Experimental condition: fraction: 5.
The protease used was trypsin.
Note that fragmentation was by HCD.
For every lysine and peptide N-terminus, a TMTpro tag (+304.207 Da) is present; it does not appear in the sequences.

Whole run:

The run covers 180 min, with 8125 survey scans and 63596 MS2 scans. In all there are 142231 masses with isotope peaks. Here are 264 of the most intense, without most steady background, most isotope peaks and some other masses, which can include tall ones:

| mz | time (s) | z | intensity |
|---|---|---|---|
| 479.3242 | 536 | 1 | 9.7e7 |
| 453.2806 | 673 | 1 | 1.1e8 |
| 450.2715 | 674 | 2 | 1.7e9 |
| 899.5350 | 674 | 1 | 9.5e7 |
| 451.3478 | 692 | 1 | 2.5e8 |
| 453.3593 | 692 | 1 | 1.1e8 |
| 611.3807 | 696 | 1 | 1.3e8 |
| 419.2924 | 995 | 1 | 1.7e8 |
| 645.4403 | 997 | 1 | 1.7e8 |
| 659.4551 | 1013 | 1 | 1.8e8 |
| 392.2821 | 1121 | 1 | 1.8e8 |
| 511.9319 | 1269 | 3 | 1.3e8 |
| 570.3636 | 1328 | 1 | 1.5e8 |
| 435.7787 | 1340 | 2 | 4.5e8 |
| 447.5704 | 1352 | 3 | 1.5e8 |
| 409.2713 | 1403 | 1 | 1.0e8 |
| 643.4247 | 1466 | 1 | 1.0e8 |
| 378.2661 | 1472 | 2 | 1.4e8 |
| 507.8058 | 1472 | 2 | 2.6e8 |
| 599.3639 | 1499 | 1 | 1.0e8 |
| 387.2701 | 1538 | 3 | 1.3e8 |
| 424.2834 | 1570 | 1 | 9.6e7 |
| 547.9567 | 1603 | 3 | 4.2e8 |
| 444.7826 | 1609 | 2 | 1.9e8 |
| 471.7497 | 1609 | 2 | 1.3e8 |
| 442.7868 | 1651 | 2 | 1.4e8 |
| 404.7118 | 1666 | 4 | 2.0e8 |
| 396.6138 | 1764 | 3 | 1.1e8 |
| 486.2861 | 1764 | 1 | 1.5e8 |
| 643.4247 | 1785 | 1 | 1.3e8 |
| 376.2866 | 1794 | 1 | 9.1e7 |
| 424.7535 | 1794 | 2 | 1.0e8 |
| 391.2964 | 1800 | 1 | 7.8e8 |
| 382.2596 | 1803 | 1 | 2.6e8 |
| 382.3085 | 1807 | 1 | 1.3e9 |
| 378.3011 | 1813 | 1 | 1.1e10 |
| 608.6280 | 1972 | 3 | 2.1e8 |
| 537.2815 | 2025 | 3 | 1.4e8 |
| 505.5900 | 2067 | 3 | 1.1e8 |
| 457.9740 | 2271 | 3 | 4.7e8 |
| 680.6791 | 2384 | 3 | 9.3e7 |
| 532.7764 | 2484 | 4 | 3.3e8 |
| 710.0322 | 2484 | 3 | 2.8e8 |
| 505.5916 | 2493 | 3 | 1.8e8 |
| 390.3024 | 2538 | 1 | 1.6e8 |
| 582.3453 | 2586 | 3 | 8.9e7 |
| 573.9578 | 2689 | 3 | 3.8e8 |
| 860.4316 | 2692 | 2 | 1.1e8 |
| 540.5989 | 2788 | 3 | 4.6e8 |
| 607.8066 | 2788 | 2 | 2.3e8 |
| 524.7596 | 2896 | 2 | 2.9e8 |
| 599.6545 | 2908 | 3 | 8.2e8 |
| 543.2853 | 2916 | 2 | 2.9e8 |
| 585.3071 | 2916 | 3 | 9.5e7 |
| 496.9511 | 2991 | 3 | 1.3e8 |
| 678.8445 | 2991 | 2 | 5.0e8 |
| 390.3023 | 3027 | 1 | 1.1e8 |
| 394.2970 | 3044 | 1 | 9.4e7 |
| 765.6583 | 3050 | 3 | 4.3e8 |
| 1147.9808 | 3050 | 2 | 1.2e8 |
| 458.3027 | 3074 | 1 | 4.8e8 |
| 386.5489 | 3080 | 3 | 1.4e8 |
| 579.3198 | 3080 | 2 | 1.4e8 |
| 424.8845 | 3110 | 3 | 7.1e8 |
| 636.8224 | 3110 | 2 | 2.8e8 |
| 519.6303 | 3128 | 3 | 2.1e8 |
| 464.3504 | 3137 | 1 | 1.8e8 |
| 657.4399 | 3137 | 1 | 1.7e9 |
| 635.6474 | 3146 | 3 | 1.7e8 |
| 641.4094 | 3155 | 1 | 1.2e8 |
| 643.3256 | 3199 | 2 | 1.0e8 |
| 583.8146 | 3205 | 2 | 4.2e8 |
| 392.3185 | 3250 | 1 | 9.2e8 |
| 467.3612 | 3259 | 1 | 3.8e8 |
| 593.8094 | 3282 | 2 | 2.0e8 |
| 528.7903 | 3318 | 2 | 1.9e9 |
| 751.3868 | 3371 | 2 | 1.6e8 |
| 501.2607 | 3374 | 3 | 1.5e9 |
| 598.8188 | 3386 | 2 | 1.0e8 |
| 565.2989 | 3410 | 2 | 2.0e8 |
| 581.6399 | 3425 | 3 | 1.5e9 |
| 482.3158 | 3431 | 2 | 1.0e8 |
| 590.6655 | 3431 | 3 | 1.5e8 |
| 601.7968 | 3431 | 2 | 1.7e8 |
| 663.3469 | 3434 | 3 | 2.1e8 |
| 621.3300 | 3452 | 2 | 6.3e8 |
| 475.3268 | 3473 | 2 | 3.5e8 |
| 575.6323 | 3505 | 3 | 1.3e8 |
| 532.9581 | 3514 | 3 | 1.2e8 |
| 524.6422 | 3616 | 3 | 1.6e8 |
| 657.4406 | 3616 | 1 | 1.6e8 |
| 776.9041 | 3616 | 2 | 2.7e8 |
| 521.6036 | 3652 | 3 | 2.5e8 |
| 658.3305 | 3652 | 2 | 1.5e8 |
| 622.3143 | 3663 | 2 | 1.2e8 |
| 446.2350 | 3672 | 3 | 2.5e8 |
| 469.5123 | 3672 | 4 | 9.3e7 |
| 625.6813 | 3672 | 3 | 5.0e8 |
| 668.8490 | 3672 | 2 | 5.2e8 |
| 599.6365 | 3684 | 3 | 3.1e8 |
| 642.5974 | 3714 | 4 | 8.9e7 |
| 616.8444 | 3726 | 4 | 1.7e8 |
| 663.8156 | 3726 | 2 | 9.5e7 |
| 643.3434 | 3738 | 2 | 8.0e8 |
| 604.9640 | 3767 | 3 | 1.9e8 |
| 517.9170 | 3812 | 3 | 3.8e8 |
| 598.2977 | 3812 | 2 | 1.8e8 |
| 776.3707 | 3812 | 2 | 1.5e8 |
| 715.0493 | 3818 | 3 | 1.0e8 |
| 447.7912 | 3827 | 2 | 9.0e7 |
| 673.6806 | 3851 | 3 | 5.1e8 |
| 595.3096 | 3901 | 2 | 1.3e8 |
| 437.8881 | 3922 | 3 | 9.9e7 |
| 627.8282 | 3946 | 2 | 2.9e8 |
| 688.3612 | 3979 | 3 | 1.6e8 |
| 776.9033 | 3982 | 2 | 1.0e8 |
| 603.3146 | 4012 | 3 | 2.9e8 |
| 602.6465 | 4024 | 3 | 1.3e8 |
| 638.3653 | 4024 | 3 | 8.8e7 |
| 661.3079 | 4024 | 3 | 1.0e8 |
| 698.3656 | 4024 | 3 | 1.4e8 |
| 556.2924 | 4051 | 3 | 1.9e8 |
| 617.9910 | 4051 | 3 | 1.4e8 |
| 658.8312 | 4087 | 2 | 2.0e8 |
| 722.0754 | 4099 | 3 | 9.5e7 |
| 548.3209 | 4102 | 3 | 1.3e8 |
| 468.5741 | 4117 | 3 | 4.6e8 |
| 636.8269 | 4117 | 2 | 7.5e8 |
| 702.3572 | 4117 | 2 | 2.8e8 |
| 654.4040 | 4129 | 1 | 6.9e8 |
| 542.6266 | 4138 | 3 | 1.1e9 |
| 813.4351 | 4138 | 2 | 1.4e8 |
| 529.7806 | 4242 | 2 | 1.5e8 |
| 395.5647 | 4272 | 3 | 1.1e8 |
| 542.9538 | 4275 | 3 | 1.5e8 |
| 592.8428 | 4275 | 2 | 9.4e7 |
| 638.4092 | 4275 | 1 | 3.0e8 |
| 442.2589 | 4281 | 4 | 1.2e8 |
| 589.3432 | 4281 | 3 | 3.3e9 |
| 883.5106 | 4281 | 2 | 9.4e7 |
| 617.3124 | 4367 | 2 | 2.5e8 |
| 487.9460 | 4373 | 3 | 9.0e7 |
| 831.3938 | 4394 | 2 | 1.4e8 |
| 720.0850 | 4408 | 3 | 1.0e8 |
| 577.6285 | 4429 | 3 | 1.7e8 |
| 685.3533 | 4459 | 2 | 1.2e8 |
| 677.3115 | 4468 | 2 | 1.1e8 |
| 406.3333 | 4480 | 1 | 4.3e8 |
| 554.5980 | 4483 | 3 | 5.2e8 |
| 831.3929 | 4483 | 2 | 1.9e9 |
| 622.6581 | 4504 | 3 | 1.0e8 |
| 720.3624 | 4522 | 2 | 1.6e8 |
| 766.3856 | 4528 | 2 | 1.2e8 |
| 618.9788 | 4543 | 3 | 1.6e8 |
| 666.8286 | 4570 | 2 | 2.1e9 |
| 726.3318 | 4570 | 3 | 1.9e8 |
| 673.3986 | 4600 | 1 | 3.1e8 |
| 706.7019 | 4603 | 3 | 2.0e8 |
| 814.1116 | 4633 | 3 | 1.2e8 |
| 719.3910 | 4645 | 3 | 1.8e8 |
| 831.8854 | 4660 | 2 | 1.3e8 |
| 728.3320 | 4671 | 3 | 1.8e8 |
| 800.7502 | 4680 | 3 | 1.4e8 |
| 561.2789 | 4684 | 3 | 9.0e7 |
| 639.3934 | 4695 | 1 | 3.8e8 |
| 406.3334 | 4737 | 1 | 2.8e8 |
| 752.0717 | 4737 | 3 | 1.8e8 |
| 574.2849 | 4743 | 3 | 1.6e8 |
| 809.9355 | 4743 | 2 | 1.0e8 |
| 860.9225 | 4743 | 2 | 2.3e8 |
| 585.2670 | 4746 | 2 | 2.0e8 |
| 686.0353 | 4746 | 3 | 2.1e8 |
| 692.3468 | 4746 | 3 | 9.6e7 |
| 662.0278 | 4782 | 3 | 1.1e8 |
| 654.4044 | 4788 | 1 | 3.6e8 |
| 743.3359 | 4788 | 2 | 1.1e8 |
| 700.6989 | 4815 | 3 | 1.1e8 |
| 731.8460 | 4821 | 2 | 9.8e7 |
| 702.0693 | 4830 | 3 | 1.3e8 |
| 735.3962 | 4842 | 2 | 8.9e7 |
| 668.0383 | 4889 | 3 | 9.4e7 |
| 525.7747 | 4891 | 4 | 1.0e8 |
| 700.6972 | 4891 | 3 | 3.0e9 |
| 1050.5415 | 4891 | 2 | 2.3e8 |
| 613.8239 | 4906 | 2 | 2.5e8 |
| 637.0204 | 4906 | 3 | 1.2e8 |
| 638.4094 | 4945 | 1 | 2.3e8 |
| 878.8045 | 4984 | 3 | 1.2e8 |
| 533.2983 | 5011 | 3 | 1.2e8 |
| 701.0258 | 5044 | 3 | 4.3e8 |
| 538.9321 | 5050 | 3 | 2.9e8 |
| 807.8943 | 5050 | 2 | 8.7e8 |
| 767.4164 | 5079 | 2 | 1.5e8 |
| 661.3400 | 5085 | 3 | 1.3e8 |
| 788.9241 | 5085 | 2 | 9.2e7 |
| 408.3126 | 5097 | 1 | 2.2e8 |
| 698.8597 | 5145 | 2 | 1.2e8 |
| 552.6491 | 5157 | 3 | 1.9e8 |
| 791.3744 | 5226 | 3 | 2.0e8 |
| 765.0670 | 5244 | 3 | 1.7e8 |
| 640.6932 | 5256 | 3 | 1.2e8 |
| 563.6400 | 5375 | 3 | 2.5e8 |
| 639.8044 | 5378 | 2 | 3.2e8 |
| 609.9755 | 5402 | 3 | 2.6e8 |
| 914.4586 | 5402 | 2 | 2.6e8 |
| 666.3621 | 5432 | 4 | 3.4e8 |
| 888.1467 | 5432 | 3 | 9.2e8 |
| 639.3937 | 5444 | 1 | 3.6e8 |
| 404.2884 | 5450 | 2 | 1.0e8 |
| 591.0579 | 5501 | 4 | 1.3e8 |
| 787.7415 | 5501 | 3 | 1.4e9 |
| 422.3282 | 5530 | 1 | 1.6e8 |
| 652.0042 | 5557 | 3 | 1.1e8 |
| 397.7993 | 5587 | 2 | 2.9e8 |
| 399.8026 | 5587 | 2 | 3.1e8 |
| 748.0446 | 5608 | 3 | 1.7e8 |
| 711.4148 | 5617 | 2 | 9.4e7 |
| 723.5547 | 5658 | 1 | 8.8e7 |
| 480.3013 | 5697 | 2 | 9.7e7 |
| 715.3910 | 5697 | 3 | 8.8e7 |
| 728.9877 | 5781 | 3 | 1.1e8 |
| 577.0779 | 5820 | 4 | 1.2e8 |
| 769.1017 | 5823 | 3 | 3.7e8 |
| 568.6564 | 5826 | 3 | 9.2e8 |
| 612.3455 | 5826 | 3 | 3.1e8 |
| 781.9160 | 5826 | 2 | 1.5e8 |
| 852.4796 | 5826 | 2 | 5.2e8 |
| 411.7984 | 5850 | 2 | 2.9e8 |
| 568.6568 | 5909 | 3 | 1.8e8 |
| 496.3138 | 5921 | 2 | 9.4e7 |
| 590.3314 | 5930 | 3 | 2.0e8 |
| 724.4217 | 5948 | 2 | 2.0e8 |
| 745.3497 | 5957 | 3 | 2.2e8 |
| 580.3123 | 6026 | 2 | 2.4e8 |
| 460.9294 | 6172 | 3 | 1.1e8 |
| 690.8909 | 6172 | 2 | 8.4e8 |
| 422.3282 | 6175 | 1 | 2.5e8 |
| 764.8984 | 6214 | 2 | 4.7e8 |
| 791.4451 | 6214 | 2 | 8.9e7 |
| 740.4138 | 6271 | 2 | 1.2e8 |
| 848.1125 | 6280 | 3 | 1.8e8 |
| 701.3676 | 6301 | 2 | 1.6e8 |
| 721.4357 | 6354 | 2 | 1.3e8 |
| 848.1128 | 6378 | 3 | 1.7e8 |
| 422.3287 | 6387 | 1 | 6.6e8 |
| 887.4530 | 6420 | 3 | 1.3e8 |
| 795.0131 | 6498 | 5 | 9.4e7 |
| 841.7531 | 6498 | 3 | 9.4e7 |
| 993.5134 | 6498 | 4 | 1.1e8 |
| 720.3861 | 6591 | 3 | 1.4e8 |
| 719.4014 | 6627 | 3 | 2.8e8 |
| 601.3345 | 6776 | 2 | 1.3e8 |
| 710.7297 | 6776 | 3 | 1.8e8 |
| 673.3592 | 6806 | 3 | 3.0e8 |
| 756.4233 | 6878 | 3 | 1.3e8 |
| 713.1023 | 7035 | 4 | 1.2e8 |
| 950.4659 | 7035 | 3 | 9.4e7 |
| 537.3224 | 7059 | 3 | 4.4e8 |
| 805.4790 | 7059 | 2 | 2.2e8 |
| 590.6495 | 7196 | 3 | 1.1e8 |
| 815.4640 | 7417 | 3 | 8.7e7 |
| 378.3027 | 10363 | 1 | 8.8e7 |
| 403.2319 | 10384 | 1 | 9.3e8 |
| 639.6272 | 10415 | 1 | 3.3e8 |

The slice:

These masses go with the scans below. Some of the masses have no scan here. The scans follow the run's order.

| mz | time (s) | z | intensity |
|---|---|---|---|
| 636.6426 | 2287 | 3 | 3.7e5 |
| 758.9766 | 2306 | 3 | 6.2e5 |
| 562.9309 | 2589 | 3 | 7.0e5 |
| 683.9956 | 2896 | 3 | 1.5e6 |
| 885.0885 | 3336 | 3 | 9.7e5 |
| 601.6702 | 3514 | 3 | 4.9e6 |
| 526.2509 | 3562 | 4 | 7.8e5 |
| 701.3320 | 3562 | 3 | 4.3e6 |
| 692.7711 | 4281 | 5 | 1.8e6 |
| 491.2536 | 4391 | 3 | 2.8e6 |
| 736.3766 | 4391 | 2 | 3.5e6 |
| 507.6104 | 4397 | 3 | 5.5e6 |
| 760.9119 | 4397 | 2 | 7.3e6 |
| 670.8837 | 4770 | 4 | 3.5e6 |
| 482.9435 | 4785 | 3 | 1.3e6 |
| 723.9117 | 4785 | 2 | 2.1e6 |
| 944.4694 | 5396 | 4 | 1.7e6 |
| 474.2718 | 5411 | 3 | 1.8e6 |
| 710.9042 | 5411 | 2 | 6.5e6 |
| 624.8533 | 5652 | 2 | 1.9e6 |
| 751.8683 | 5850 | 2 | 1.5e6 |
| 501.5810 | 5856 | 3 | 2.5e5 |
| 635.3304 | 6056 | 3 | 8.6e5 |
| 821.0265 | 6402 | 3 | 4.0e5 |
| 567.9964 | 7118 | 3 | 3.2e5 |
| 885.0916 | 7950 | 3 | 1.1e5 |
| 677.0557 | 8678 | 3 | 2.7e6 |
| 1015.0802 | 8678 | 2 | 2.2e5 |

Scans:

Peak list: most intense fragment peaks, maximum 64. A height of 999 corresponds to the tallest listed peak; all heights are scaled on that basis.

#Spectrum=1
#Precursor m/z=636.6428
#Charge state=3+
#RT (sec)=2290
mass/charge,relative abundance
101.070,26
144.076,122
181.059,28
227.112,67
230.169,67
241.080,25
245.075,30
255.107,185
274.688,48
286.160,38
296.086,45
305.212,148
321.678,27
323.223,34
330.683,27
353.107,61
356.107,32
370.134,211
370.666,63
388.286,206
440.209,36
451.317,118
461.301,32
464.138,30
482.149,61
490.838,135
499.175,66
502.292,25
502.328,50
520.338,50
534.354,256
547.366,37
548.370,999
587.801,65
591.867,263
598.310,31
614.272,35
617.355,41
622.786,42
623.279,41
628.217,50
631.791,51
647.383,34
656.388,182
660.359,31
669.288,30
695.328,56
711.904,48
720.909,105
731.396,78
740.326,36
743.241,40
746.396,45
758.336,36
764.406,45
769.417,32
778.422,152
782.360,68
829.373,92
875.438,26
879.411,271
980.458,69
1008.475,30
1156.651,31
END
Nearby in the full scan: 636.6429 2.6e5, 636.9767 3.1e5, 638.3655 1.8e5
Sequence: S[Phospho]QSAAVTPSSSTSSAR
Confidence: more likely than not
Runners-up: SQS[Phospho]AAVTPSSSTSSAR, less likely
Fragment assignments for the first candidate: 101.070 = Imm-Q, 305.212 = cleaved tag, 440.209 = y9++, 502.292 = b2-H3PO4, 660.359 = b4-H3PO4, 669.288 = b3-H2O, 695.328 = y7, 731.396 = b5-H3PO4, 740.326 = b4-H2O, 758.336 = b4, 782.360 = y8, 829.373 = b5, 879.411 = y9, 980.458 = y10

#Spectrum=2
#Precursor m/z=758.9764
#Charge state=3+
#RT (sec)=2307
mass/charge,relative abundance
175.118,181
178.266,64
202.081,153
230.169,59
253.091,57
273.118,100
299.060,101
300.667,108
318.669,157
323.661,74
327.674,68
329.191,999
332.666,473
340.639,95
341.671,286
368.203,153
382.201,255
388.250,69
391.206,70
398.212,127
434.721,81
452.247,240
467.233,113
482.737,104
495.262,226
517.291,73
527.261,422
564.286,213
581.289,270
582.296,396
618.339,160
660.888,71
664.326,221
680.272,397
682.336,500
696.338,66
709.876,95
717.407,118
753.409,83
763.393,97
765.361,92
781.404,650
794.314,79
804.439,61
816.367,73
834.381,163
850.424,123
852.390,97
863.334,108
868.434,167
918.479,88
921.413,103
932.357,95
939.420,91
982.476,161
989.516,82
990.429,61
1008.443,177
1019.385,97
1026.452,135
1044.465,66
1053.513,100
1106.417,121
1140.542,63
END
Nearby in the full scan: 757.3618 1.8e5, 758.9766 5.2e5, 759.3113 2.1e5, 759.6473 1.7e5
Sequence: M[Oxidation]ETVSNASSSS[Phospho]NPSS[Phospho]PGR
Confidence: more likely than not
Runners-up: M[Oxidation]ETVSNASSS[Phospho]SNPSS[Phospho]PGR, less likely; M[Oxidation]ETVSNASS[Phospho]SSNPSS[Phospho]PGR, less likely
Fragment assignments for the first candidate: 175.118 = y1, 202.081 = internal SN, 273.118 = internal SNA, 329.191 = y3, 340.639 = y6++, 398.212 = y4-H3PO4, 452.247 = b1, 517.291 = b2-CH4SO, 581.289 = b2, 582.296 = y6-H3PO4, 618.339 = b3-CH4SO, 664.326 = b3-H2O, 680.272 = y6, 682.336 = b3, 696.338 = y7-H3PO4, 717.407 = b4-CH4SO, 753.409 = a4, 763.393 = b4-H2O, 781.404 = b4, 794.314 = y7, 804.439 = b5-CH4SO, 850.424 = b5-H2O, 863.334 = y8-H3PO4, 868.434 = b5, 918.479 = b6-CH4SO, 982.476 = b6, 989.516 = b7-CH4SO, 1053.513 = b7, 1140.542 = b8

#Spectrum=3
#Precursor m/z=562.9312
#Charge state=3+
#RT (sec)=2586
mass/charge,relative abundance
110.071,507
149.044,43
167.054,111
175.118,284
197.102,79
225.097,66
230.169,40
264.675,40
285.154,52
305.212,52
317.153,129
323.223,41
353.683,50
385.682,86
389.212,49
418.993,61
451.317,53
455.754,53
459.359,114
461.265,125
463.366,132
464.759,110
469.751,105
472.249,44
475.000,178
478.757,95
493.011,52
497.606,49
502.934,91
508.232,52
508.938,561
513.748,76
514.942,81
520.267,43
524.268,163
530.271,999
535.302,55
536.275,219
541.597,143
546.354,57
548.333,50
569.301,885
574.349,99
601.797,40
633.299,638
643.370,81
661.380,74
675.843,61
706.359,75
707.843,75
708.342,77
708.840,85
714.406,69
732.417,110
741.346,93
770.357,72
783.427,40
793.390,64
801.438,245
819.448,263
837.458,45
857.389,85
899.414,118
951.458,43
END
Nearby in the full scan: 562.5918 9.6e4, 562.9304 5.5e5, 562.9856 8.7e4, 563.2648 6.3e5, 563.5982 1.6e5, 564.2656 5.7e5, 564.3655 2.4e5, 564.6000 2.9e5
Sequence: S[Phospho]SLSASHPM[Oxidation]VDR
Confidence: about even
Runners-up: SS[Phospho]LSASHPM[Oxidation]VDR, about even
Fragment assignments for the first candidate: 110.071 = Imm-H, 175.118 = y1, 197.102 = internal SH-CO, 225.097 = internal SH, 285.154 = y5-CH4SO++, 305.212 = cleaved tag, 317.153 = y5++, 353.683 = y6-CH4SO++, 385.682 = y6++, 389.212 = y3, 461.265 = b2-H3PO4, 472.249 = y4-CH4SO, 478.757 = b7-H3PO4++, 508.232 = y9++, 530.271 = precursor-H3PO4+++, 541.597 = precursor-CH4SO+++, 569.301 = y5-CH4SO, 574.349 = b3-H3PO4, 633.299 = y5, 661.380 = b4-H3PO4, 706.359 = y6-CH4SO, 707.843 = b11-H3PO4++, 708.342 = b11-H3PO4++ isotope, 708.840 = b11-H3PO4++ 2nd isotope, 732.417 = b5-H3PO4, 741.346 = b4-H2O, 770.357 = y6, 793.390 = y7-CH4SO, 819.448 = b6-H3PO4, 857.389 = y7, 899.414 = b6-H2O, 951.458 = y9-CH4SO

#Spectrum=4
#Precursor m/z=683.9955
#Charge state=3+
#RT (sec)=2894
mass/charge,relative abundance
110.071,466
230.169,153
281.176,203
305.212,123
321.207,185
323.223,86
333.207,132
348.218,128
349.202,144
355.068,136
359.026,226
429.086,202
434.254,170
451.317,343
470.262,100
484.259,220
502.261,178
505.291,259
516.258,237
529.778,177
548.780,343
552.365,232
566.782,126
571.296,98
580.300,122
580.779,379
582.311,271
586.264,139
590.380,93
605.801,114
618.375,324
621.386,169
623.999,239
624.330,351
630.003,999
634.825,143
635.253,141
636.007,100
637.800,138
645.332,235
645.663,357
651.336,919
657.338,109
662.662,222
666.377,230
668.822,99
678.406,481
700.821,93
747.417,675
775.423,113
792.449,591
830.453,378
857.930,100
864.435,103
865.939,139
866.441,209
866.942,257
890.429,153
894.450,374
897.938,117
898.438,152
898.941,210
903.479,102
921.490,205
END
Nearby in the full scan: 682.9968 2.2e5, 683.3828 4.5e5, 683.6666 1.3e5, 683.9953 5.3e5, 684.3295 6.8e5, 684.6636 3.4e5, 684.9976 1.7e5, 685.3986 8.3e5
Sequence: EAIEM[Oxidation]HENGS[Phospho]TK
Confidence: almost certain
Fragment assignments: 110.071 = Imm-H, 305.212 = cleaved tag, 434.254 = b1, 451.317 = y1, 505.291 = b2, 516.258 = b6++, 529.778 = y7-H3PO4++, 552.365 = y2, 580.779 = b7++, 590.380 = a3, 618.375 = b3, 621.386 = y3-H3PO4, 637.800 = b8++, 651.336 = precursor-H3PO4+++, 662.662 = precursor-CH4SO+++, 678.406 = y4-H3PO4, 700.821 = b10-H3PO4++, 747.417 = b4, 792.449 = y5-H3PO4, 830.453 = b5-CH4SO, 890.429 = y5, 894.450 = b5, 921.490 = y6-H3PO4

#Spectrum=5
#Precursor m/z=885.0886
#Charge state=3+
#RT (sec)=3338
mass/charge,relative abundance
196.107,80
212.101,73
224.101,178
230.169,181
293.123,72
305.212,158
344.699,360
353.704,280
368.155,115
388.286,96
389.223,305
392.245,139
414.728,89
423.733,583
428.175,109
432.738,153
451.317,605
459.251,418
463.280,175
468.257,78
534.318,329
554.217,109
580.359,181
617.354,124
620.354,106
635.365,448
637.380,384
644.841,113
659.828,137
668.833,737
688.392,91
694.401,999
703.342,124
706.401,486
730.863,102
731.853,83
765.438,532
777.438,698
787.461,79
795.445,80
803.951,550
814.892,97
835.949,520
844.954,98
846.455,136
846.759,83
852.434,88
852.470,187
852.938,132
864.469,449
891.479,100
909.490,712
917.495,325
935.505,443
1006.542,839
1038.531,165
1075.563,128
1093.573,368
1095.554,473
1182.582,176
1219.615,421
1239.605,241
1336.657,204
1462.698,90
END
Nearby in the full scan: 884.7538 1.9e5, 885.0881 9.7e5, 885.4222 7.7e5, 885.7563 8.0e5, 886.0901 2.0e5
Sequence: SAATAASAASGS[Phospho]PGSGEGSAGGEK
Confidence: almost certain
Fragment assignments: 305.212 = cleaved tag, 392.245 = b1, 428.175 = internal PGSGE, 451.317 = y1, 463.280 = b2, 534.318 = b3, 580.359 = y2, 617.354 = b4-H2O, 620.354 = y3-NH3, 635.365 = b4, 637.380 = y3, 659.828 = y12-H2O++, 668.833 = y12++, 688.392 = b5-H2O, 694.401 = y4, 703.342 = y13-H3PO4++, 706.401 = b5, 731.853 = y14-H3PO4++, 765.438 = y5, 777.438 = b6, 846.455 = b7-H2O, 852.434 = precursor-H3PO4+++, 852.470 = y6, 864.469 = b7, 891.479 = y7-H2O, 909.490 = y7, 917.495 = b8-H2O, 935.505 = b8, 1006.542 = b9, 1038.531 = y8, 1075.563 = b10-H2O, 1093.573 = b10, 1095.554 = y9, 1182.582 = y10, 1219.615 = b12-H3PO4, 1239.605 = y11, 1336.657 = y12, 1462.698 = y14-H3PO4

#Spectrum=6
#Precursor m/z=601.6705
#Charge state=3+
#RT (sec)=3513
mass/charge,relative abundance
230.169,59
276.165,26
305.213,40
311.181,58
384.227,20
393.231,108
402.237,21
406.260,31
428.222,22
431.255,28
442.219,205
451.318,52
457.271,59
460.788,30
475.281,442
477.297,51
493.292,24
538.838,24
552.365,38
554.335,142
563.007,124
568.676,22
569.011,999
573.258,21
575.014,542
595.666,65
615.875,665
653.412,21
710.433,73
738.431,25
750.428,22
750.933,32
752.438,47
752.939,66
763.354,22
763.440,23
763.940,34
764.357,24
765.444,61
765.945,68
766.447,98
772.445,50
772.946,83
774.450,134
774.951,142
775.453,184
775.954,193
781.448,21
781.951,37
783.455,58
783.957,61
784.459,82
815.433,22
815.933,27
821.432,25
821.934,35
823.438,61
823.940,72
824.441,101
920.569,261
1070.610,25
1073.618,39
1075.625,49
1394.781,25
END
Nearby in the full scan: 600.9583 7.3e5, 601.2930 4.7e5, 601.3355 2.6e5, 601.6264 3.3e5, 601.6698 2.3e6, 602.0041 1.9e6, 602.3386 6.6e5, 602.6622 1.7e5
Sequence: TS[Phospho]PGRPLGTTK
Confidence: almost certain
Fragment assignments: 305.213 = cleaved tag, 311.181 = internal PGR, 393.231 = b5-H3PO4++, 406.260 = b1, 442.219 = b5++, 451.318 = y1, 460.788 = y6++, 475.281 = b2-H3PO4, 538.838 = y7++, 552.365 = y2, 569.011 = precursor-H3PO4+++, 573.258 = b2, 595.666 = precursor-H2O+++, 615.875 = y9++, 653.412 = y3, 710.433 = y4, 920.569 = y6

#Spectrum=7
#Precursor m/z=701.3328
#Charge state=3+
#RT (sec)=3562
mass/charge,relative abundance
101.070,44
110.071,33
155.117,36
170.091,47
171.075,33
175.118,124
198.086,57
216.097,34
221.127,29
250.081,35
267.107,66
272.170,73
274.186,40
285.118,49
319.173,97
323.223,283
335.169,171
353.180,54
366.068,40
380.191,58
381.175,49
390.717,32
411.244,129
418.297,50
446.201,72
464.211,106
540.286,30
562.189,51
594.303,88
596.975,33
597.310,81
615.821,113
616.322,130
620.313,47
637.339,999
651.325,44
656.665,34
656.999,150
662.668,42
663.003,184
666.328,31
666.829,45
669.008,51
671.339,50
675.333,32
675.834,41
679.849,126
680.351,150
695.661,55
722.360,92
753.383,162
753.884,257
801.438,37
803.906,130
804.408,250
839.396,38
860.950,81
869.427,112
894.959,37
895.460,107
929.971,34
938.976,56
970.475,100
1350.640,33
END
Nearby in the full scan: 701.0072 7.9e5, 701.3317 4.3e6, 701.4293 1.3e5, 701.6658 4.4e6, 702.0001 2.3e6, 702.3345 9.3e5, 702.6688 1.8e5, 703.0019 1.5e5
Sequence: QSSLTFQS[Phospho]SDPEHVR
Confidence: about even
Runners-up: QSSLT[Phospho]FQSSDPEHVR, less likely; QS[Phospho]SLTFQSSDPEHVR, less likely; QSS[Phospho]LTFQSSDPEHVR, less likely
Fragment assignments for the first candidate: 101.070 = Imm-Q, 110.071 = Imm-H, 175.118 = y1, 274.186 = y2, 319.173 = y5++, 411.244 = y3, 540.286 = y4, 620.313 = y5-NH3, 637.339 = y5, 695.661 = precursor-NH3+++, 839.396 = y7

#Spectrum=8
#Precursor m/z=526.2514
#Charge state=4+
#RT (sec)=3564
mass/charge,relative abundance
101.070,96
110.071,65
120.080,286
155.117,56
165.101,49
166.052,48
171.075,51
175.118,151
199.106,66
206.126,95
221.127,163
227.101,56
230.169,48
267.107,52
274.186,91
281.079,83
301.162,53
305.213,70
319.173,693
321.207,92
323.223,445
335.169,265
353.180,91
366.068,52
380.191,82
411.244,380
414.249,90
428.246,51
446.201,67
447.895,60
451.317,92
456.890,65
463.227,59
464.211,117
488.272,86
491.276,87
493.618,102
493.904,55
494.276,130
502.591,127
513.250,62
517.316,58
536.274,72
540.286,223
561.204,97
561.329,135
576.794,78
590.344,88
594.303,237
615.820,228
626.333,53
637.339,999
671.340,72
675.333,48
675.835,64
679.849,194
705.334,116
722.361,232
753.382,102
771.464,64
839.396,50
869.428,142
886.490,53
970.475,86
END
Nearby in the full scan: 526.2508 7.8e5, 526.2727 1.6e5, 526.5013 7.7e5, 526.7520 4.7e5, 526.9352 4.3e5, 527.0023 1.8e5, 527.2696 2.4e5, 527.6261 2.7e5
Sequence: QS[Phospho]SLTFQSSDPEHVR
Confidence: less likely
Runners-up: QSS[Phospho]LTFQSSDPEHVR, less likely; QSSLT[Phospho]FQSSDPEHVR, less likely; QSSLTFQS[Phospho]SDPEHVR, less likely
Fragment assignments for the first candidate: 101.070 = Imm-Q, 110.071 = Imm-H, 120.080 = Imm-F, 175.118 = y1, 206.126 = y3++, 274.186 = y2, 305.213 = cleaved tag, 319.173 = y5++, 411.244 = y3, 463.227 = internal PEHV, 464.211 = internal TFQS, 540.286 = y4, 637.339 = y5, 839.396 = y7

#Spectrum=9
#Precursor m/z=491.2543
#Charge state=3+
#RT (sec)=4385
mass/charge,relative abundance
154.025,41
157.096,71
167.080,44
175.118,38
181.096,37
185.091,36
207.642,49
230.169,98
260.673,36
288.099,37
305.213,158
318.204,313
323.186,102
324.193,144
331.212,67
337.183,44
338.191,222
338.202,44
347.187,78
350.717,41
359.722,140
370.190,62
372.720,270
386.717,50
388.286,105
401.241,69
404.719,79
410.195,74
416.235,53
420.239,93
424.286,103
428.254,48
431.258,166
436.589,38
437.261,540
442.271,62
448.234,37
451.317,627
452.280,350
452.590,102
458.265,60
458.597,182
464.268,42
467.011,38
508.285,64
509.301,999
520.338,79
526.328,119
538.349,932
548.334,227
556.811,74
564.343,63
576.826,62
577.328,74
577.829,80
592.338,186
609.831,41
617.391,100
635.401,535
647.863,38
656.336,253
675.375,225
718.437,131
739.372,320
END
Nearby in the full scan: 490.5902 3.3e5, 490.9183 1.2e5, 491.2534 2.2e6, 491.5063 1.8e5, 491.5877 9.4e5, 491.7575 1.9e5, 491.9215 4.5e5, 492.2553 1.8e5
Sequence: FGM[Oxidation]T[Phospho]PSK
Confidence: almost certain
Fragment assignments: 157.096 = internal PS-CO, 167.080 = internal PS-H2O, 185.091 = internal PS, 260.673 = y2-H2O++, 305.213 = cleaved tag, 318.204 = y3++, 359.722 = y4-H3PO4++, 424.286 = a1, 451.317 = y1, 452.280 = b1, 458.597 = precursor-H3PO4+++, 509.301 = b2, 520.338 = y2-H2O, 538.349 = y2, 592.338 = b3-CH4SO, 617.391 = y3-H2O, 635.401 = y3, 656.336 = b3, 718.437 = y4-H3PO4, 739.372 = b4-H3PO4

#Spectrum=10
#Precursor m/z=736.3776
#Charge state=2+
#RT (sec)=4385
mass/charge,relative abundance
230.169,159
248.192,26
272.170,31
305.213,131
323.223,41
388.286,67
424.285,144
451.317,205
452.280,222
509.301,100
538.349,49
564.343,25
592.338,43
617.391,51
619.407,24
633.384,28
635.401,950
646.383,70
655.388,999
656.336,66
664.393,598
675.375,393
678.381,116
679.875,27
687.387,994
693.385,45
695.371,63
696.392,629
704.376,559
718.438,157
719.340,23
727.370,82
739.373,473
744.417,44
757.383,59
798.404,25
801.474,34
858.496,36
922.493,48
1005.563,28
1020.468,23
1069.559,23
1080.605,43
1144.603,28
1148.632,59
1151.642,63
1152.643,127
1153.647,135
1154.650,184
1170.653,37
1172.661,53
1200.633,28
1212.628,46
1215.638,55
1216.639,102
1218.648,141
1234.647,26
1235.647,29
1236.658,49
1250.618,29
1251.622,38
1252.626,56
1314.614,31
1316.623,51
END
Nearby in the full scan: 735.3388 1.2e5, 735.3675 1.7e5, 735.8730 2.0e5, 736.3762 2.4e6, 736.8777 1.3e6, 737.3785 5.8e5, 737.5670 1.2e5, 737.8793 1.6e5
The same neutral mass as scan 9, in a different charge state and at about the same time. Recurring here: scan 9's b1, b2, b3, y1, y2 and y3.
Sequence: FGM[Oxidation]T[Phospho]PSK
Confidence: almost certain
Fragment assignments: 305.213 = cleaved tag, 424.285 = a1, 451.317 = y1, 452.280 = b1, 509.301 = b2, 538.349 = y2, 592.338 = b3-CH4SO, 617.391 = y3-H2O, 635.401 = y3, 656.336 = b3, 687.387 = precursor-H3PO4++, 704.376 = precursor-CH4SO++, 718.438 = y4-H3PO4, 727.370 = precursor-H2O++, 739.373 = b4-H3PO4, 798.404 = y4-H2O, 922.493 = y6-H3PO4, 1020.468 = y6

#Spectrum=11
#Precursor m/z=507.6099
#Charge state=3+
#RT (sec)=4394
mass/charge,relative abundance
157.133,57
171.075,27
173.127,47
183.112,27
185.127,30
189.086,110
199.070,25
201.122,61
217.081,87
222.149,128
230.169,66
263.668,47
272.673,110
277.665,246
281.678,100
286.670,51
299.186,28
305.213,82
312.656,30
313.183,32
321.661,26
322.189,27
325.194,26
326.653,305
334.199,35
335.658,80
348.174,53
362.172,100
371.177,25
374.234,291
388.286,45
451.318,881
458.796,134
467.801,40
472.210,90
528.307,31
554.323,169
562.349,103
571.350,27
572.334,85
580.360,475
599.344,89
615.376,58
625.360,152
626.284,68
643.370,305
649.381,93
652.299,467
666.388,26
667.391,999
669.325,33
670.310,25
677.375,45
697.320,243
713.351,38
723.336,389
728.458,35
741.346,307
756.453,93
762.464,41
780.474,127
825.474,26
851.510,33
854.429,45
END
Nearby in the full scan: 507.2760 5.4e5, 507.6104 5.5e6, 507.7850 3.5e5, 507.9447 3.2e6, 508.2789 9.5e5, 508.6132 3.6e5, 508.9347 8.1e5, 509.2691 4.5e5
Sequence: S[Phospho]PTALSEK
Confidence: almost certain
Fragment assignments: 157.133 = internal AL-CO, 173.127 = internal LS-CO, 183.112 = internal LS-H2O, 185.127 = internal AL, 189.086 = internal SE-CO, 199.070 = internal SE-H2O, 201.122 = internal LS, 217.081 = internal SE, 281.678 = y2-H2O++, 305.213 = cleaved tag, 325.194 = y3-H2O++, 334.199 = y3++, 451.318 = y1, 472.210 = b1, 562.349 = y2-H2O, 572.334 = b3-H3PO4, 580.360 = y2, 643.370 = b4-H3PO4, 649.381 = y3-H2O, 652.299 = b3-H2O, 667.391 = y3, 670.310 = b3, 713.351 = a4, 723.336 = b4-H2O, 741.346 = b4, 756.453 = b5-H3PO4, 762.464 = y4-H2O, 780.474 = y4, 851.510 = y5, 854.429 = b5

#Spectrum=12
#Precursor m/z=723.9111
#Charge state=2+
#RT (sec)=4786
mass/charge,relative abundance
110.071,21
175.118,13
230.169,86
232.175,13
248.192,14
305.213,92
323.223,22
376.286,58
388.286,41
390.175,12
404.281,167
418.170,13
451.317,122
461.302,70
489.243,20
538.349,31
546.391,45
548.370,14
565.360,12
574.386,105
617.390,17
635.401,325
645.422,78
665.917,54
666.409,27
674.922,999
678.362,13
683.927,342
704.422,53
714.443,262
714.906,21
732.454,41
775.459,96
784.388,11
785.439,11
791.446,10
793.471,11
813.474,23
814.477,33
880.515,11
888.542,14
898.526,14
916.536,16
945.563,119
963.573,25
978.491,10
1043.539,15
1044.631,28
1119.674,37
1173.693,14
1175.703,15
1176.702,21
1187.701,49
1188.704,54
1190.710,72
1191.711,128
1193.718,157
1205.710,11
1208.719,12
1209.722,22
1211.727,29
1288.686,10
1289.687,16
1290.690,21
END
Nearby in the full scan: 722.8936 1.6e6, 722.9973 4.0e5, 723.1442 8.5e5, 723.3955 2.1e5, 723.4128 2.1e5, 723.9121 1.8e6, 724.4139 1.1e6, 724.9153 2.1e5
Sequence: VGLAS[Phospho]PSK
Confidence: almost certain
Fragment assignments: 305.213 = cleaved tag, 376.286 = a1, 404.281 = b1, 451.317 = y1, 461.302 = b2, 538.349 = y2, 546.391 = a3, 574.386 = b3, 617.390 = y3-H2O, 635.401 = y3, 645.422 = b4, 674.922 = precursor-H3PO4++, 704.422 = y4-H3PO4, 714.443 = b5-H3PO4, 714.906 = precursor-H2O++, 775.459 = y5-H3PO4, 784.388 = y4-H2O, 888.542 = y6-H3PO4, 898.526 = b7-H3PO4, 945.563 = y7-H3PO4, 978.491 = b7-H2O, 1043.539 = y7

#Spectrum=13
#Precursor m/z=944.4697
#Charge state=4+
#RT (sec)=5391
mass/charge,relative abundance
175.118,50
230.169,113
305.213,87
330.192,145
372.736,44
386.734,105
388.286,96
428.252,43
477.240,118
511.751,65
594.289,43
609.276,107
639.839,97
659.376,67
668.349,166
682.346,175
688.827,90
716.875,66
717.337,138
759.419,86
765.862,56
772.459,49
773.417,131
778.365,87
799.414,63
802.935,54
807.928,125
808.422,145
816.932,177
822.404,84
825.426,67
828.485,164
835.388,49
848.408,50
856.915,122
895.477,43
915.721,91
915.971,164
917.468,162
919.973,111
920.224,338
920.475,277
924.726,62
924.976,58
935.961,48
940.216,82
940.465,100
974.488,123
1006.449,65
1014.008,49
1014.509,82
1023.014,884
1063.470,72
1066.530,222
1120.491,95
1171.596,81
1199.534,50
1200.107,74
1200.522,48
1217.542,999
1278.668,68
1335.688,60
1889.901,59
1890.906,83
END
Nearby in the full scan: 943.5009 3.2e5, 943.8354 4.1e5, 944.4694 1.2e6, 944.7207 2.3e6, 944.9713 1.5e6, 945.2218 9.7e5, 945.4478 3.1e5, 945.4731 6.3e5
Sequence: RES[Phospho]LTSFGNGPLSPGGPSKPGGGGGGPGSSSTSR
Confidence: almost certain
Fragment assignments: 175.118 = y1, 305.213 = cleaved tag, 330.192 = b3-H3PO4++, 386.734 = b4-H3PO4++, 477.240 = b5-H2O++, 594.289 = b7-H2O++, 609.276 = y15++, 639.839 = b9-H3PO4++, 659.376 = b3-H3PO4, 668.349 = b10-H3PO4++, 682.346 = y21+++, 688.827 = b9++, 716.875 = b11-H3PO4++, 717.337 = b10++, 765.862 = b11++, 772.459 = b4-H3PO4, 773.417 = b12-H3PO4++, 778.365 = y8, 816.932 = b13-H3PO4++, 822.404 = b12++, 825.426 = y16++, 828.485 = internal PGGPSK, 835.388 = y9, 856.915 = b13-H2O++, 917.468 = y18++, 919.973 = precursor-H3PO4++++, 920.224 = precursor-H3PO4++++ isotope, 920.475 = precursor-H3PO4++++ 2nd isotope, 940.216 = precursor-NH3++++, 940.465 = precursor-NH3++++ isotope, 974.488 = y20++, 1006.449 = y12, 1014.008 = y21-H2O++, 1014.509 = y21-H2O++ isotope, 1023.014 = y21++, 1063.470 = y13, 1066.530 = y22++, 1120.491 = y14, 1171.596 = y24++, 1199.534 = y15-H2O, 1200.107 = y25++, 1200.522 = y15-NH3, 1217.542 = y15, 1278.668 = b9-H3PO4, 1335.688 = b10-H3PO4

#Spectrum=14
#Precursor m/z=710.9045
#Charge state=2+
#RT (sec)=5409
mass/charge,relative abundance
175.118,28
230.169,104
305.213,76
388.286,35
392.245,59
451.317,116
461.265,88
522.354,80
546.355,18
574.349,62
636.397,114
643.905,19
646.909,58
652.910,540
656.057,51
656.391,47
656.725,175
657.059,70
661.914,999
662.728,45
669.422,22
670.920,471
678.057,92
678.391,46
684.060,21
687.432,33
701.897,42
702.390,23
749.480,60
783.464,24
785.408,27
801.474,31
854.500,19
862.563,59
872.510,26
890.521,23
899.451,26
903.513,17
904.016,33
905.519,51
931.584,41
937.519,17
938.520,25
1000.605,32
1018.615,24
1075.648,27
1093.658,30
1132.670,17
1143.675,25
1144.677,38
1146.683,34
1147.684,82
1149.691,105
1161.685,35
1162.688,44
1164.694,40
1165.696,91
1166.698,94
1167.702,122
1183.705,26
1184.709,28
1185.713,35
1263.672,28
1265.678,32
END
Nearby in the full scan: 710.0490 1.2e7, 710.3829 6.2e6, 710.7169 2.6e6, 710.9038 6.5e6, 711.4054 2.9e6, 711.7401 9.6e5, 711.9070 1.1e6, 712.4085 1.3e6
Sequence: SS[Phospho]ILNAK
Confidence: about even
Runners-up: SS[Phospho]LLNAK, about even
Fragment assignments for the first candidate: 305.213 = cleaved tag, 392.245 = b1, 451.317 = y1, 461.265 = b2-H3PO4, 522.354 = y2, 574.349 = b3-H3PO4, 636.397 = y3, 661.914 = precursor-H3PO4++, 687.432 = b4-H3PO4, 701.897 = precursor-H2O++, 702.390 = precursor-NH3++, 749.480 = y4, 785.408 = b4, 801.474 = b5-H3PO4, 862.563 = y5, 872.510 = b6-H3PO4, 899.451 = b5, 931.584 = y6-H3PO4

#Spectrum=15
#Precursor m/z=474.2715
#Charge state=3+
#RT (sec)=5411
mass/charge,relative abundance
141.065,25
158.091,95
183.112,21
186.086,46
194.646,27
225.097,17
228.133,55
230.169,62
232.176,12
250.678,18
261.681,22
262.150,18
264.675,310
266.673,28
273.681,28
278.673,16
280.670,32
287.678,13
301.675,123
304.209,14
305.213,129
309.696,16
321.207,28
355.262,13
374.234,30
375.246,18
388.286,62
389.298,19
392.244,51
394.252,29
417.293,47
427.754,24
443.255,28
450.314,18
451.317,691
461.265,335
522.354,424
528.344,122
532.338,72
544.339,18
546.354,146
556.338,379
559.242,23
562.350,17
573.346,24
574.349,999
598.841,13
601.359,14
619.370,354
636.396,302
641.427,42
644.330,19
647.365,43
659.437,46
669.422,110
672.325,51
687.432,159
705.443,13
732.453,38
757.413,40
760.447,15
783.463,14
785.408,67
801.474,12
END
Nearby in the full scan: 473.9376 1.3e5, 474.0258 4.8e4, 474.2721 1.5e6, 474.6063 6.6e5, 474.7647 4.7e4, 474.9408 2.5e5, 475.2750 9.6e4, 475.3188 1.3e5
Sequence: SS[Phospho]ILNAK
Confidence: about even
Runners-up: SS[Phospho]LLNAK, about even
Fragment assignments for the first candidate: 158.091 = internal NA-CO, 186.086 = internal NA, 228.133 = internal LN, 261.681 = y2++, 305.213 = cleaved tag, 375.246 = y4++, 392.244 = b1, 451.317 = y1, 461.265 = b2-H3PO4, 522.354 = y2, 559.242 = b2, 574.349 = b3-H3PO4, 619.370 = y3-NH3, 636.396 = y3, 644.330 = a3, 672.325 = b3, 687.432 = b4-H3PO4, 732.453 = y4-NH3, 757.413 = a4, 785.408 = b4, 801.474 = b5-H3PO4

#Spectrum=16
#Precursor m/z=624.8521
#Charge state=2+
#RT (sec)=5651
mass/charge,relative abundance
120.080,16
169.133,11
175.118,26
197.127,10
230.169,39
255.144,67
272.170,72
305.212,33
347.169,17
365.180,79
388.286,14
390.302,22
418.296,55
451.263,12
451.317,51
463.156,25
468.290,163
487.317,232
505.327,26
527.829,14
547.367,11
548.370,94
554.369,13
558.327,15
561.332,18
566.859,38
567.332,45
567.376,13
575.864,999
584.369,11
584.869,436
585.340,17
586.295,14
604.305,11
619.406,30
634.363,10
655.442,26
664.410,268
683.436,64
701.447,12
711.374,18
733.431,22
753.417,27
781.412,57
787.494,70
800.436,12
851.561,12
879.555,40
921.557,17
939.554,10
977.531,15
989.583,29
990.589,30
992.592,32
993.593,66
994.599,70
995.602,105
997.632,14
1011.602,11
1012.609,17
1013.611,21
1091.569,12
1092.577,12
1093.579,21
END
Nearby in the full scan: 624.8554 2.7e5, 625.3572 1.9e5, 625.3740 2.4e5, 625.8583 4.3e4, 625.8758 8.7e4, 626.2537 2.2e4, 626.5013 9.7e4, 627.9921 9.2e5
Sequence: LS[Phospho]PVPVPR
Confidence: almost certain
Fragment assignments: 169.133 = internal PV-CO, 175.118 = y1, 197.127 = internal PV, 255.144 = y2-NH3, 272.170 = y2, 305.212 = cleaved tag, 390.302 = a1, 418.296 = b1, 451.263 = y4-NH3, 468.290 = y4, 487.317 = b2-H3PO4, 575.864 = precursor-H3PO4++, 584.369 = b3-H3PO4, 664.410 = y6, 683.436 = b4-H3PO4, 733.431 = y7-H3PO4, 753.417 = a4, 781.412 = b4, 879.555 = b6-H3PO4, 977.531 = b6

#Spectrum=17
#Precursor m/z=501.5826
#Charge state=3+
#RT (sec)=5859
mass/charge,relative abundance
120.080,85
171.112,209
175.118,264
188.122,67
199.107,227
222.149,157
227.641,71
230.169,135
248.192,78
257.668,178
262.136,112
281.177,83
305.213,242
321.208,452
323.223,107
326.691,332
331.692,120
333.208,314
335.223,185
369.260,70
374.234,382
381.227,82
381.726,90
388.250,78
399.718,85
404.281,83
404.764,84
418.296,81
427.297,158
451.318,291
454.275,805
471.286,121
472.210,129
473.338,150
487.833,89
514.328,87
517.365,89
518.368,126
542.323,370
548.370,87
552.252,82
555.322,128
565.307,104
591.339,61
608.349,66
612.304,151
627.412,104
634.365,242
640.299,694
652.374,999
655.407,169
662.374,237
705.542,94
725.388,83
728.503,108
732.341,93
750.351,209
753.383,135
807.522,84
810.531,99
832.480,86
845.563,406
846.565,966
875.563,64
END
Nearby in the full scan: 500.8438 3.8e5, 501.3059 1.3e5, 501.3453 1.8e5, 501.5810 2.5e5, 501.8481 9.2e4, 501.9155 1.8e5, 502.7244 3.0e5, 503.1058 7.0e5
Sequence: S[Phospho]PALPTPLS[Phospho]R
Confidence: almost certain
Fragment assignments: 175.118 = y1, 227.641 = y4-H3PO4++, 305.213 = cleaved tag, 326.691 = y6-H3PO4++, 454.275 = y4-H3PO4, 471.286 = b2-H3PO4, 472.210 = b1, 542.323 = b3-H3PO4, 552.252 = y4, 555.322 = y5-H3PO4, 612.304 = a3, 640.299 = b3, 652.374 = y6-H3PO4, 655.407 = b4-H3PO4, 725.388 = a4, 732.341 = y6-H2O, 750.351 = y6, 753.383 = b4

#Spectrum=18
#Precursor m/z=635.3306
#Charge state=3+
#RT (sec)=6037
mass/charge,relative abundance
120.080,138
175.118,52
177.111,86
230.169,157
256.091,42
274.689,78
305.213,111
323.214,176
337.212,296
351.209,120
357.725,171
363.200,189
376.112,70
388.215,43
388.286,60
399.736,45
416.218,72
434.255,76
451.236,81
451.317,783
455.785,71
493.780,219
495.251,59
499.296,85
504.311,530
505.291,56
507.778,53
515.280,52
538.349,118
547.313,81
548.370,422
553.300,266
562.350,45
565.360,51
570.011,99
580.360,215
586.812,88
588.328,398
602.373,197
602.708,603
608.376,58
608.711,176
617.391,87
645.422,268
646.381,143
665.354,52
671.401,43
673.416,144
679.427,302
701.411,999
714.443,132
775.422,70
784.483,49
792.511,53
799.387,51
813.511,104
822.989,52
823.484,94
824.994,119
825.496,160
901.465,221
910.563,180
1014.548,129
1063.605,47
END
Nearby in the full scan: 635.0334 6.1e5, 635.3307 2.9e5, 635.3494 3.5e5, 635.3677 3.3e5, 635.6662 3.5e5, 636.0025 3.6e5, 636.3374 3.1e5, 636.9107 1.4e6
Sequence: EAT[Phospho]LPPVS[Phospho]PPK
Confidence: almost certain
Fragment assignments: 274.689 = y2++, 305.213 = cleaved tag, 323.214 = y3++, 357.725 = y4-H3PO4++, 434.255 = b1, 451.317 = y1, 455.785 = y6-H3PO4++, 504.311 = y7-H3PO4++, 505.291 = b2, 548.370 = y2, 553.300 = y7++, 588.328 = b3-H3PO4, 645.422 = y3, 701.411 = b4-H3PO4, 714.443 = y4-H3PO4, 799.387 = b4, 813.511 = y5-H3PO4, 910.563 = y6-H3PO4

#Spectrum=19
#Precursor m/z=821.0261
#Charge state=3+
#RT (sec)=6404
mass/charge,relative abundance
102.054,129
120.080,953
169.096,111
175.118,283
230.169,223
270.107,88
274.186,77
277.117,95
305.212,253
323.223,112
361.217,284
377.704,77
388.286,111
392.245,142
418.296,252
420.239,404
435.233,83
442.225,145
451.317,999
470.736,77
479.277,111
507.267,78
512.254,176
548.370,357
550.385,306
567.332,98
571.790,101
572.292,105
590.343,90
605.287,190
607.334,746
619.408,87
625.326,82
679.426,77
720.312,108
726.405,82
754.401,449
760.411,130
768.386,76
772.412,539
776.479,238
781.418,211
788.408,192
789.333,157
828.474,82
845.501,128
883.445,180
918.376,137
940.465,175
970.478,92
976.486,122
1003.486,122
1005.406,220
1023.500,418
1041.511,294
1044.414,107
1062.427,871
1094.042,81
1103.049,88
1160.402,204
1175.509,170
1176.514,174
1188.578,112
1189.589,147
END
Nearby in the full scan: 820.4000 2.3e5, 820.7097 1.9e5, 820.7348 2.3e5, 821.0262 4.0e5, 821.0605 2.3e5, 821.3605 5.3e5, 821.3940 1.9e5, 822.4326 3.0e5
Sequence: SSQFEGTFLGSES[Phospho]DEDSVR
Confidence: almost certain
Fragment assignments: 102.054 = Imm-E, 120.080 = Imm-F, 175.118 = y1, 274.186 = y2, 277.117 = internal FE, 305.212 = cleaved tag, 361.217 = y3, 392.245 = b1, 479.277 = b2, 605.287 = y5, 607.334 = b3, 720.312 = y6, 726.405 = a4, 754.401 = b4, 789.333 = y7-H3PO4, 883.445 = b5, 918.376 = y8-H3PO4, 940.465 = b6, 1005.406 = y9-H3PO4, 1023.500 = b7-H2O, 1041.511 = b7, 1062.427 = y10-H3PO4, 1160.402 = y10, 1175.509 = y11-H3PO4, 1176.514 = y11-H3PO4 isotope, 1188.578 = b8, 1189.589 = b8 isotope

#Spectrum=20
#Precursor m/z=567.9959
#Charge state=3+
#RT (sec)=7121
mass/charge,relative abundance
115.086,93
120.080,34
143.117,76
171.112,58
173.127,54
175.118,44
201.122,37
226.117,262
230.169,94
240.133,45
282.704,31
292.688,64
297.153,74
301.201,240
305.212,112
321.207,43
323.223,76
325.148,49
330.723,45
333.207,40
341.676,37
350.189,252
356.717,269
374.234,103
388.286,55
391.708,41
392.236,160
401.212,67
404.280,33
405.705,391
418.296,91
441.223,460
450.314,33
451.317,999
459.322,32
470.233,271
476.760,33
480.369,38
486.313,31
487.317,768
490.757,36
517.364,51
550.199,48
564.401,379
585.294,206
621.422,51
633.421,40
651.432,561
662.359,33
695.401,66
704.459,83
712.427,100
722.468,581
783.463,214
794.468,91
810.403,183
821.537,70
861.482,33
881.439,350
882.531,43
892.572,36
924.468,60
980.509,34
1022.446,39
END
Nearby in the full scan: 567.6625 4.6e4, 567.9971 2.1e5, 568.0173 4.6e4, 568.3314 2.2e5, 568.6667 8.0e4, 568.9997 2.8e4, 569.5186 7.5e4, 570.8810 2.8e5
Sequence: S[Phospho]IPQAVASLK
Confidence: almost certain
Fragment assignments: 143.117 = internal AV-CO, 171.112 = internal AV, 173.127 = internal SL-CO, 201.122 = internal SL, 226.117 = internal PQ, 282.704 = y2++, 297.153 = internal PQA, 305.212 = cleaved tag, 451.317 = y1, 487.317 = b2-H3PO4, 564.401 = y2, 585.294 = b2, 633.421 = y3-H2O, 651.432 = y3, 704.459 = y4-H2O, 712.427 = b4-H3PO4, 722.468 = y4, 783.463 = b5-H3PO4, 810.403 = b4, 821.537 = y5, 881.439 = b5, 882.531 = b6-H3PO4, 892.572 = y6, 980.509 = b6

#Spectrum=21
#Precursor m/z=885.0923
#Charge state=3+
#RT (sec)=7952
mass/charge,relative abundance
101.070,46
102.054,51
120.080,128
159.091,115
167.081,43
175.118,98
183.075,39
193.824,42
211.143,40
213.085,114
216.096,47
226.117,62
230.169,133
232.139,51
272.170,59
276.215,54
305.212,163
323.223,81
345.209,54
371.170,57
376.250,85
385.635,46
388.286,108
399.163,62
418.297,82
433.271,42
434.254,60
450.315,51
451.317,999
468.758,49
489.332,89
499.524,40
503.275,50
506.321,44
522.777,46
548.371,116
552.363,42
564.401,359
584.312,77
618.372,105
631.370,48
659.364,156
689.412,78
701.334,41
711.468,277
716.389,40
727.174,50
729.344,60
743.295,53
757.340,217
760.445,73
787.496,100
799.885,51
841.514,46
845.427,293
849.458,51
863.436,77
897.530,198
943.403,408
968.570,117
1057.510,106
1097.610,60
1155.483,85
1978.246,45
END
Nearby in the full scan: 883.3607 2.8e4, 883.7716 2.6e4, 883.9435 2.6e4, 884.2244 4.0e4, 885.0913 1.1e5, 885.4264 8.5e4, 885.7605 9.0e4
Sequence: ES[Phospho]GVGEPDWSGAEAGEFLK
Confidence: almost certain
Fragment assignments: 102.054 = Imm-E, 120.080 = Imm-F, 159.091 = Imm-W, 213.085 = internal PD, 216.096 = internal SGA, 305.212 = cleaved tag, 399.163 = internal PDW, 434.254 = b1, 451.317 = y1, 503.275 = b2-H3PO4, 564.401 = y2, 659.364 = b4-H3PO4, 711.468 = y3, 716.389 = b5-H3PO4, 729.344 = a4, 757.340 = b4, 845.427 = b6-H3PO4, 897.530 = y5, 943.403 = b6, 968.570 = y6, 1057.510 = b8-H3PO4, 1097.610 = y7, 1155.483 = b8

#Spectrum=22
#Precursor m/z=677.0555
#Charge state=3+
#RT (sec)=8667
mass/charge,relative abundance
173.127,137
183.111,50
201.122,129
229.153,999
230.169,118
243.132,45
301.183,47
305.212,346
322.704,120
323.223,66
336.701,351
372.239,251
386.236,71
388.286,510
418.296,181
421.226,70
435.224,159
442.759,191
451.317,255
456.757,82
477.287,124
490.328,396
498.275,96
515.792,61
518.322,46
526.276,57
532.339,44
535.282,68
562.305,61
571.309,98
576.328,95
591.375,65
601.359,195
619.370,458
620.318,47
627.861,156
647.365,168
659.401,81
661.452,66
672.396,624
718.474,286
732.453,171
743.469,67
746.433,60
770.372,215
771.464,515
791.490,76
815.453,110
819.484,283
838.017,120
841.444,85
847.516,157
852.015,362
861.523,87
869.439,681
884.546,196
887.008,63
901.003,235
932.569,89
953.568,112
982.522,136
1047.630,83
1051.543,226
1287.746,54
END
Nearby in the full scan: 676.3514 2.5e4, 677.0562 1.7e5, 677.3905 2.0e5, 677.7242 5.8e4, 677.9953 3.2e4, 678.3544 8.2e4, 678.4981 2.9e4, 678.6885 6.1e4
Sequence: LGGS[Phospho]AVISLEGKPL
Confidence: almost certain
Fragment assignments: 173.127 = internal IS-CO, 183.111 = internal IS-H2O, 201.122 = internal IS, 229.153 = y2, 243.132 = internal LE, 305.212 = cleaved tag, 418.296 = b1, 490.328 = internal GK, 532.339 = b3, 601.359 = b4-H3PO4, 619.370 = internal EGK, 661.452 = y3, 672.396 = b5-H3PO4, 718.474 = y4, 732.453 = internal LEGK, 770.372 = b5, 771.464 = b6-H3PO4, 841.444 = a6, 847.516 = y5, 852.015 = b12-H3PO4++, 869.439 = b6, 884.546 = b7-H3PO4, 901.003 = b12++, 982.522 = b7, 1047.630 = y7, 1051.543 = b8-H2O

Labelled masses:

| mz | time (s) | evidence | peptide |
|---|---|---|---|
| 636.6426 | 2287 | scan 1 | S[Phospho]QSAAVTPSSSTSSAR (site uncertain) |
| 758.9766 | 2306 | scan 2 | M[Oxidation]ETVSNASSSS[Phospho]NPSS[Phospho]PGR (site uncertain) |
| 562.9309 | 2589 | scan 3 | S[Phospho]SLSASHPM[Oxidation]VDR (site uncertain) |
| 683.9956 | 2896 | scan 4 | EAIEM[Oxidation]HENGS[Phospho]TK |
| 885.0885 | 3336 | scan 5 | SAATAASAASGS[Phospho]PGSGEGSAGGEK |
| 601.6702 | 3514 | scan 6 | TS[Phospho]PGRPLGTTK |
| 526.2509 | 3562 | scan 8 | QS[Phospho]SLTFQSSDPEHVR (only a guess) |
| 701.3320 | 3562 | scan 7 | QSSLTFQS[Phospho]SDPEHVR (site uncertain) |
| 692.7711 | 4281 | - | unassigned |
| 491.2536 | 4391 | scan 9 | FGM[Oxidation]T[Phospho]PSK |
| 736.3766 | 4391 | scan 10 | FGM[Oxidation]T[Phospho]PSK |
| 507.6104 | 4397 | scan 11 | S[Phospho]PTALSEK |
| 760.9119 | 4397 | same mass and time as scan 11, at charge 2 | S[Phospho]PTALSEK |
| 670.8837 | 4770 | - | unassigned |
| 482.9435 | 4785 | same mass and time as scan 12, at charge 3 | VGLAS[Phospho]PSK |
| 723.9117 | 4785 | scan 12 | VGLAS[Phospho]PSK |
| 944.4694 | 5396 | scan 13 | RES[Phospho]LTSFGNGPLSPGGPSKPGGGGGGPGSSSTSR |
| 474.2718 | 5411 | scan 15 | SS[Phospho]ILNAK (I or L uncertain) |
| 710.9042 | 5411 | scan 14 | SS[Phospho]ILNAK (I or L uncertain) |
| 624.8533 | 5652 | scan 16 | LS[Phospho]PVPVPR |
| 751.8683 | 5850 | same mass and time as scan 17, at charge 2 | S[Phospho]PALPTPLS[Phospho]R |
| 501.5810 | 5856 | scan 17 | S[Phospho]PALPTPLS[Phospho]R |
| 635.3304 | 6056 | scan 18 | EAT[Phospho]LPPVS[Phospho]PPK |
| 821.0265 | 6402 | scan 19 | SSQFEGTFLGSES[Phospho]DEDSVR |
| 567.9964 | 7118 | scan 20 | S[Phospho]IPQAVASLK |
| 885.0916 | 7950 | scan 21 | ES[Phospho]GVGEPDWSGAEAGEFLK |
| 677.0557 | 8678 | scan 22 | LGGS[Phospho]AVISLEGKPL |
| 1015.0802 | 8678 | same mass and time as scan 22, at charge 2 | LGGS[Phospho]AVISLEGKPL |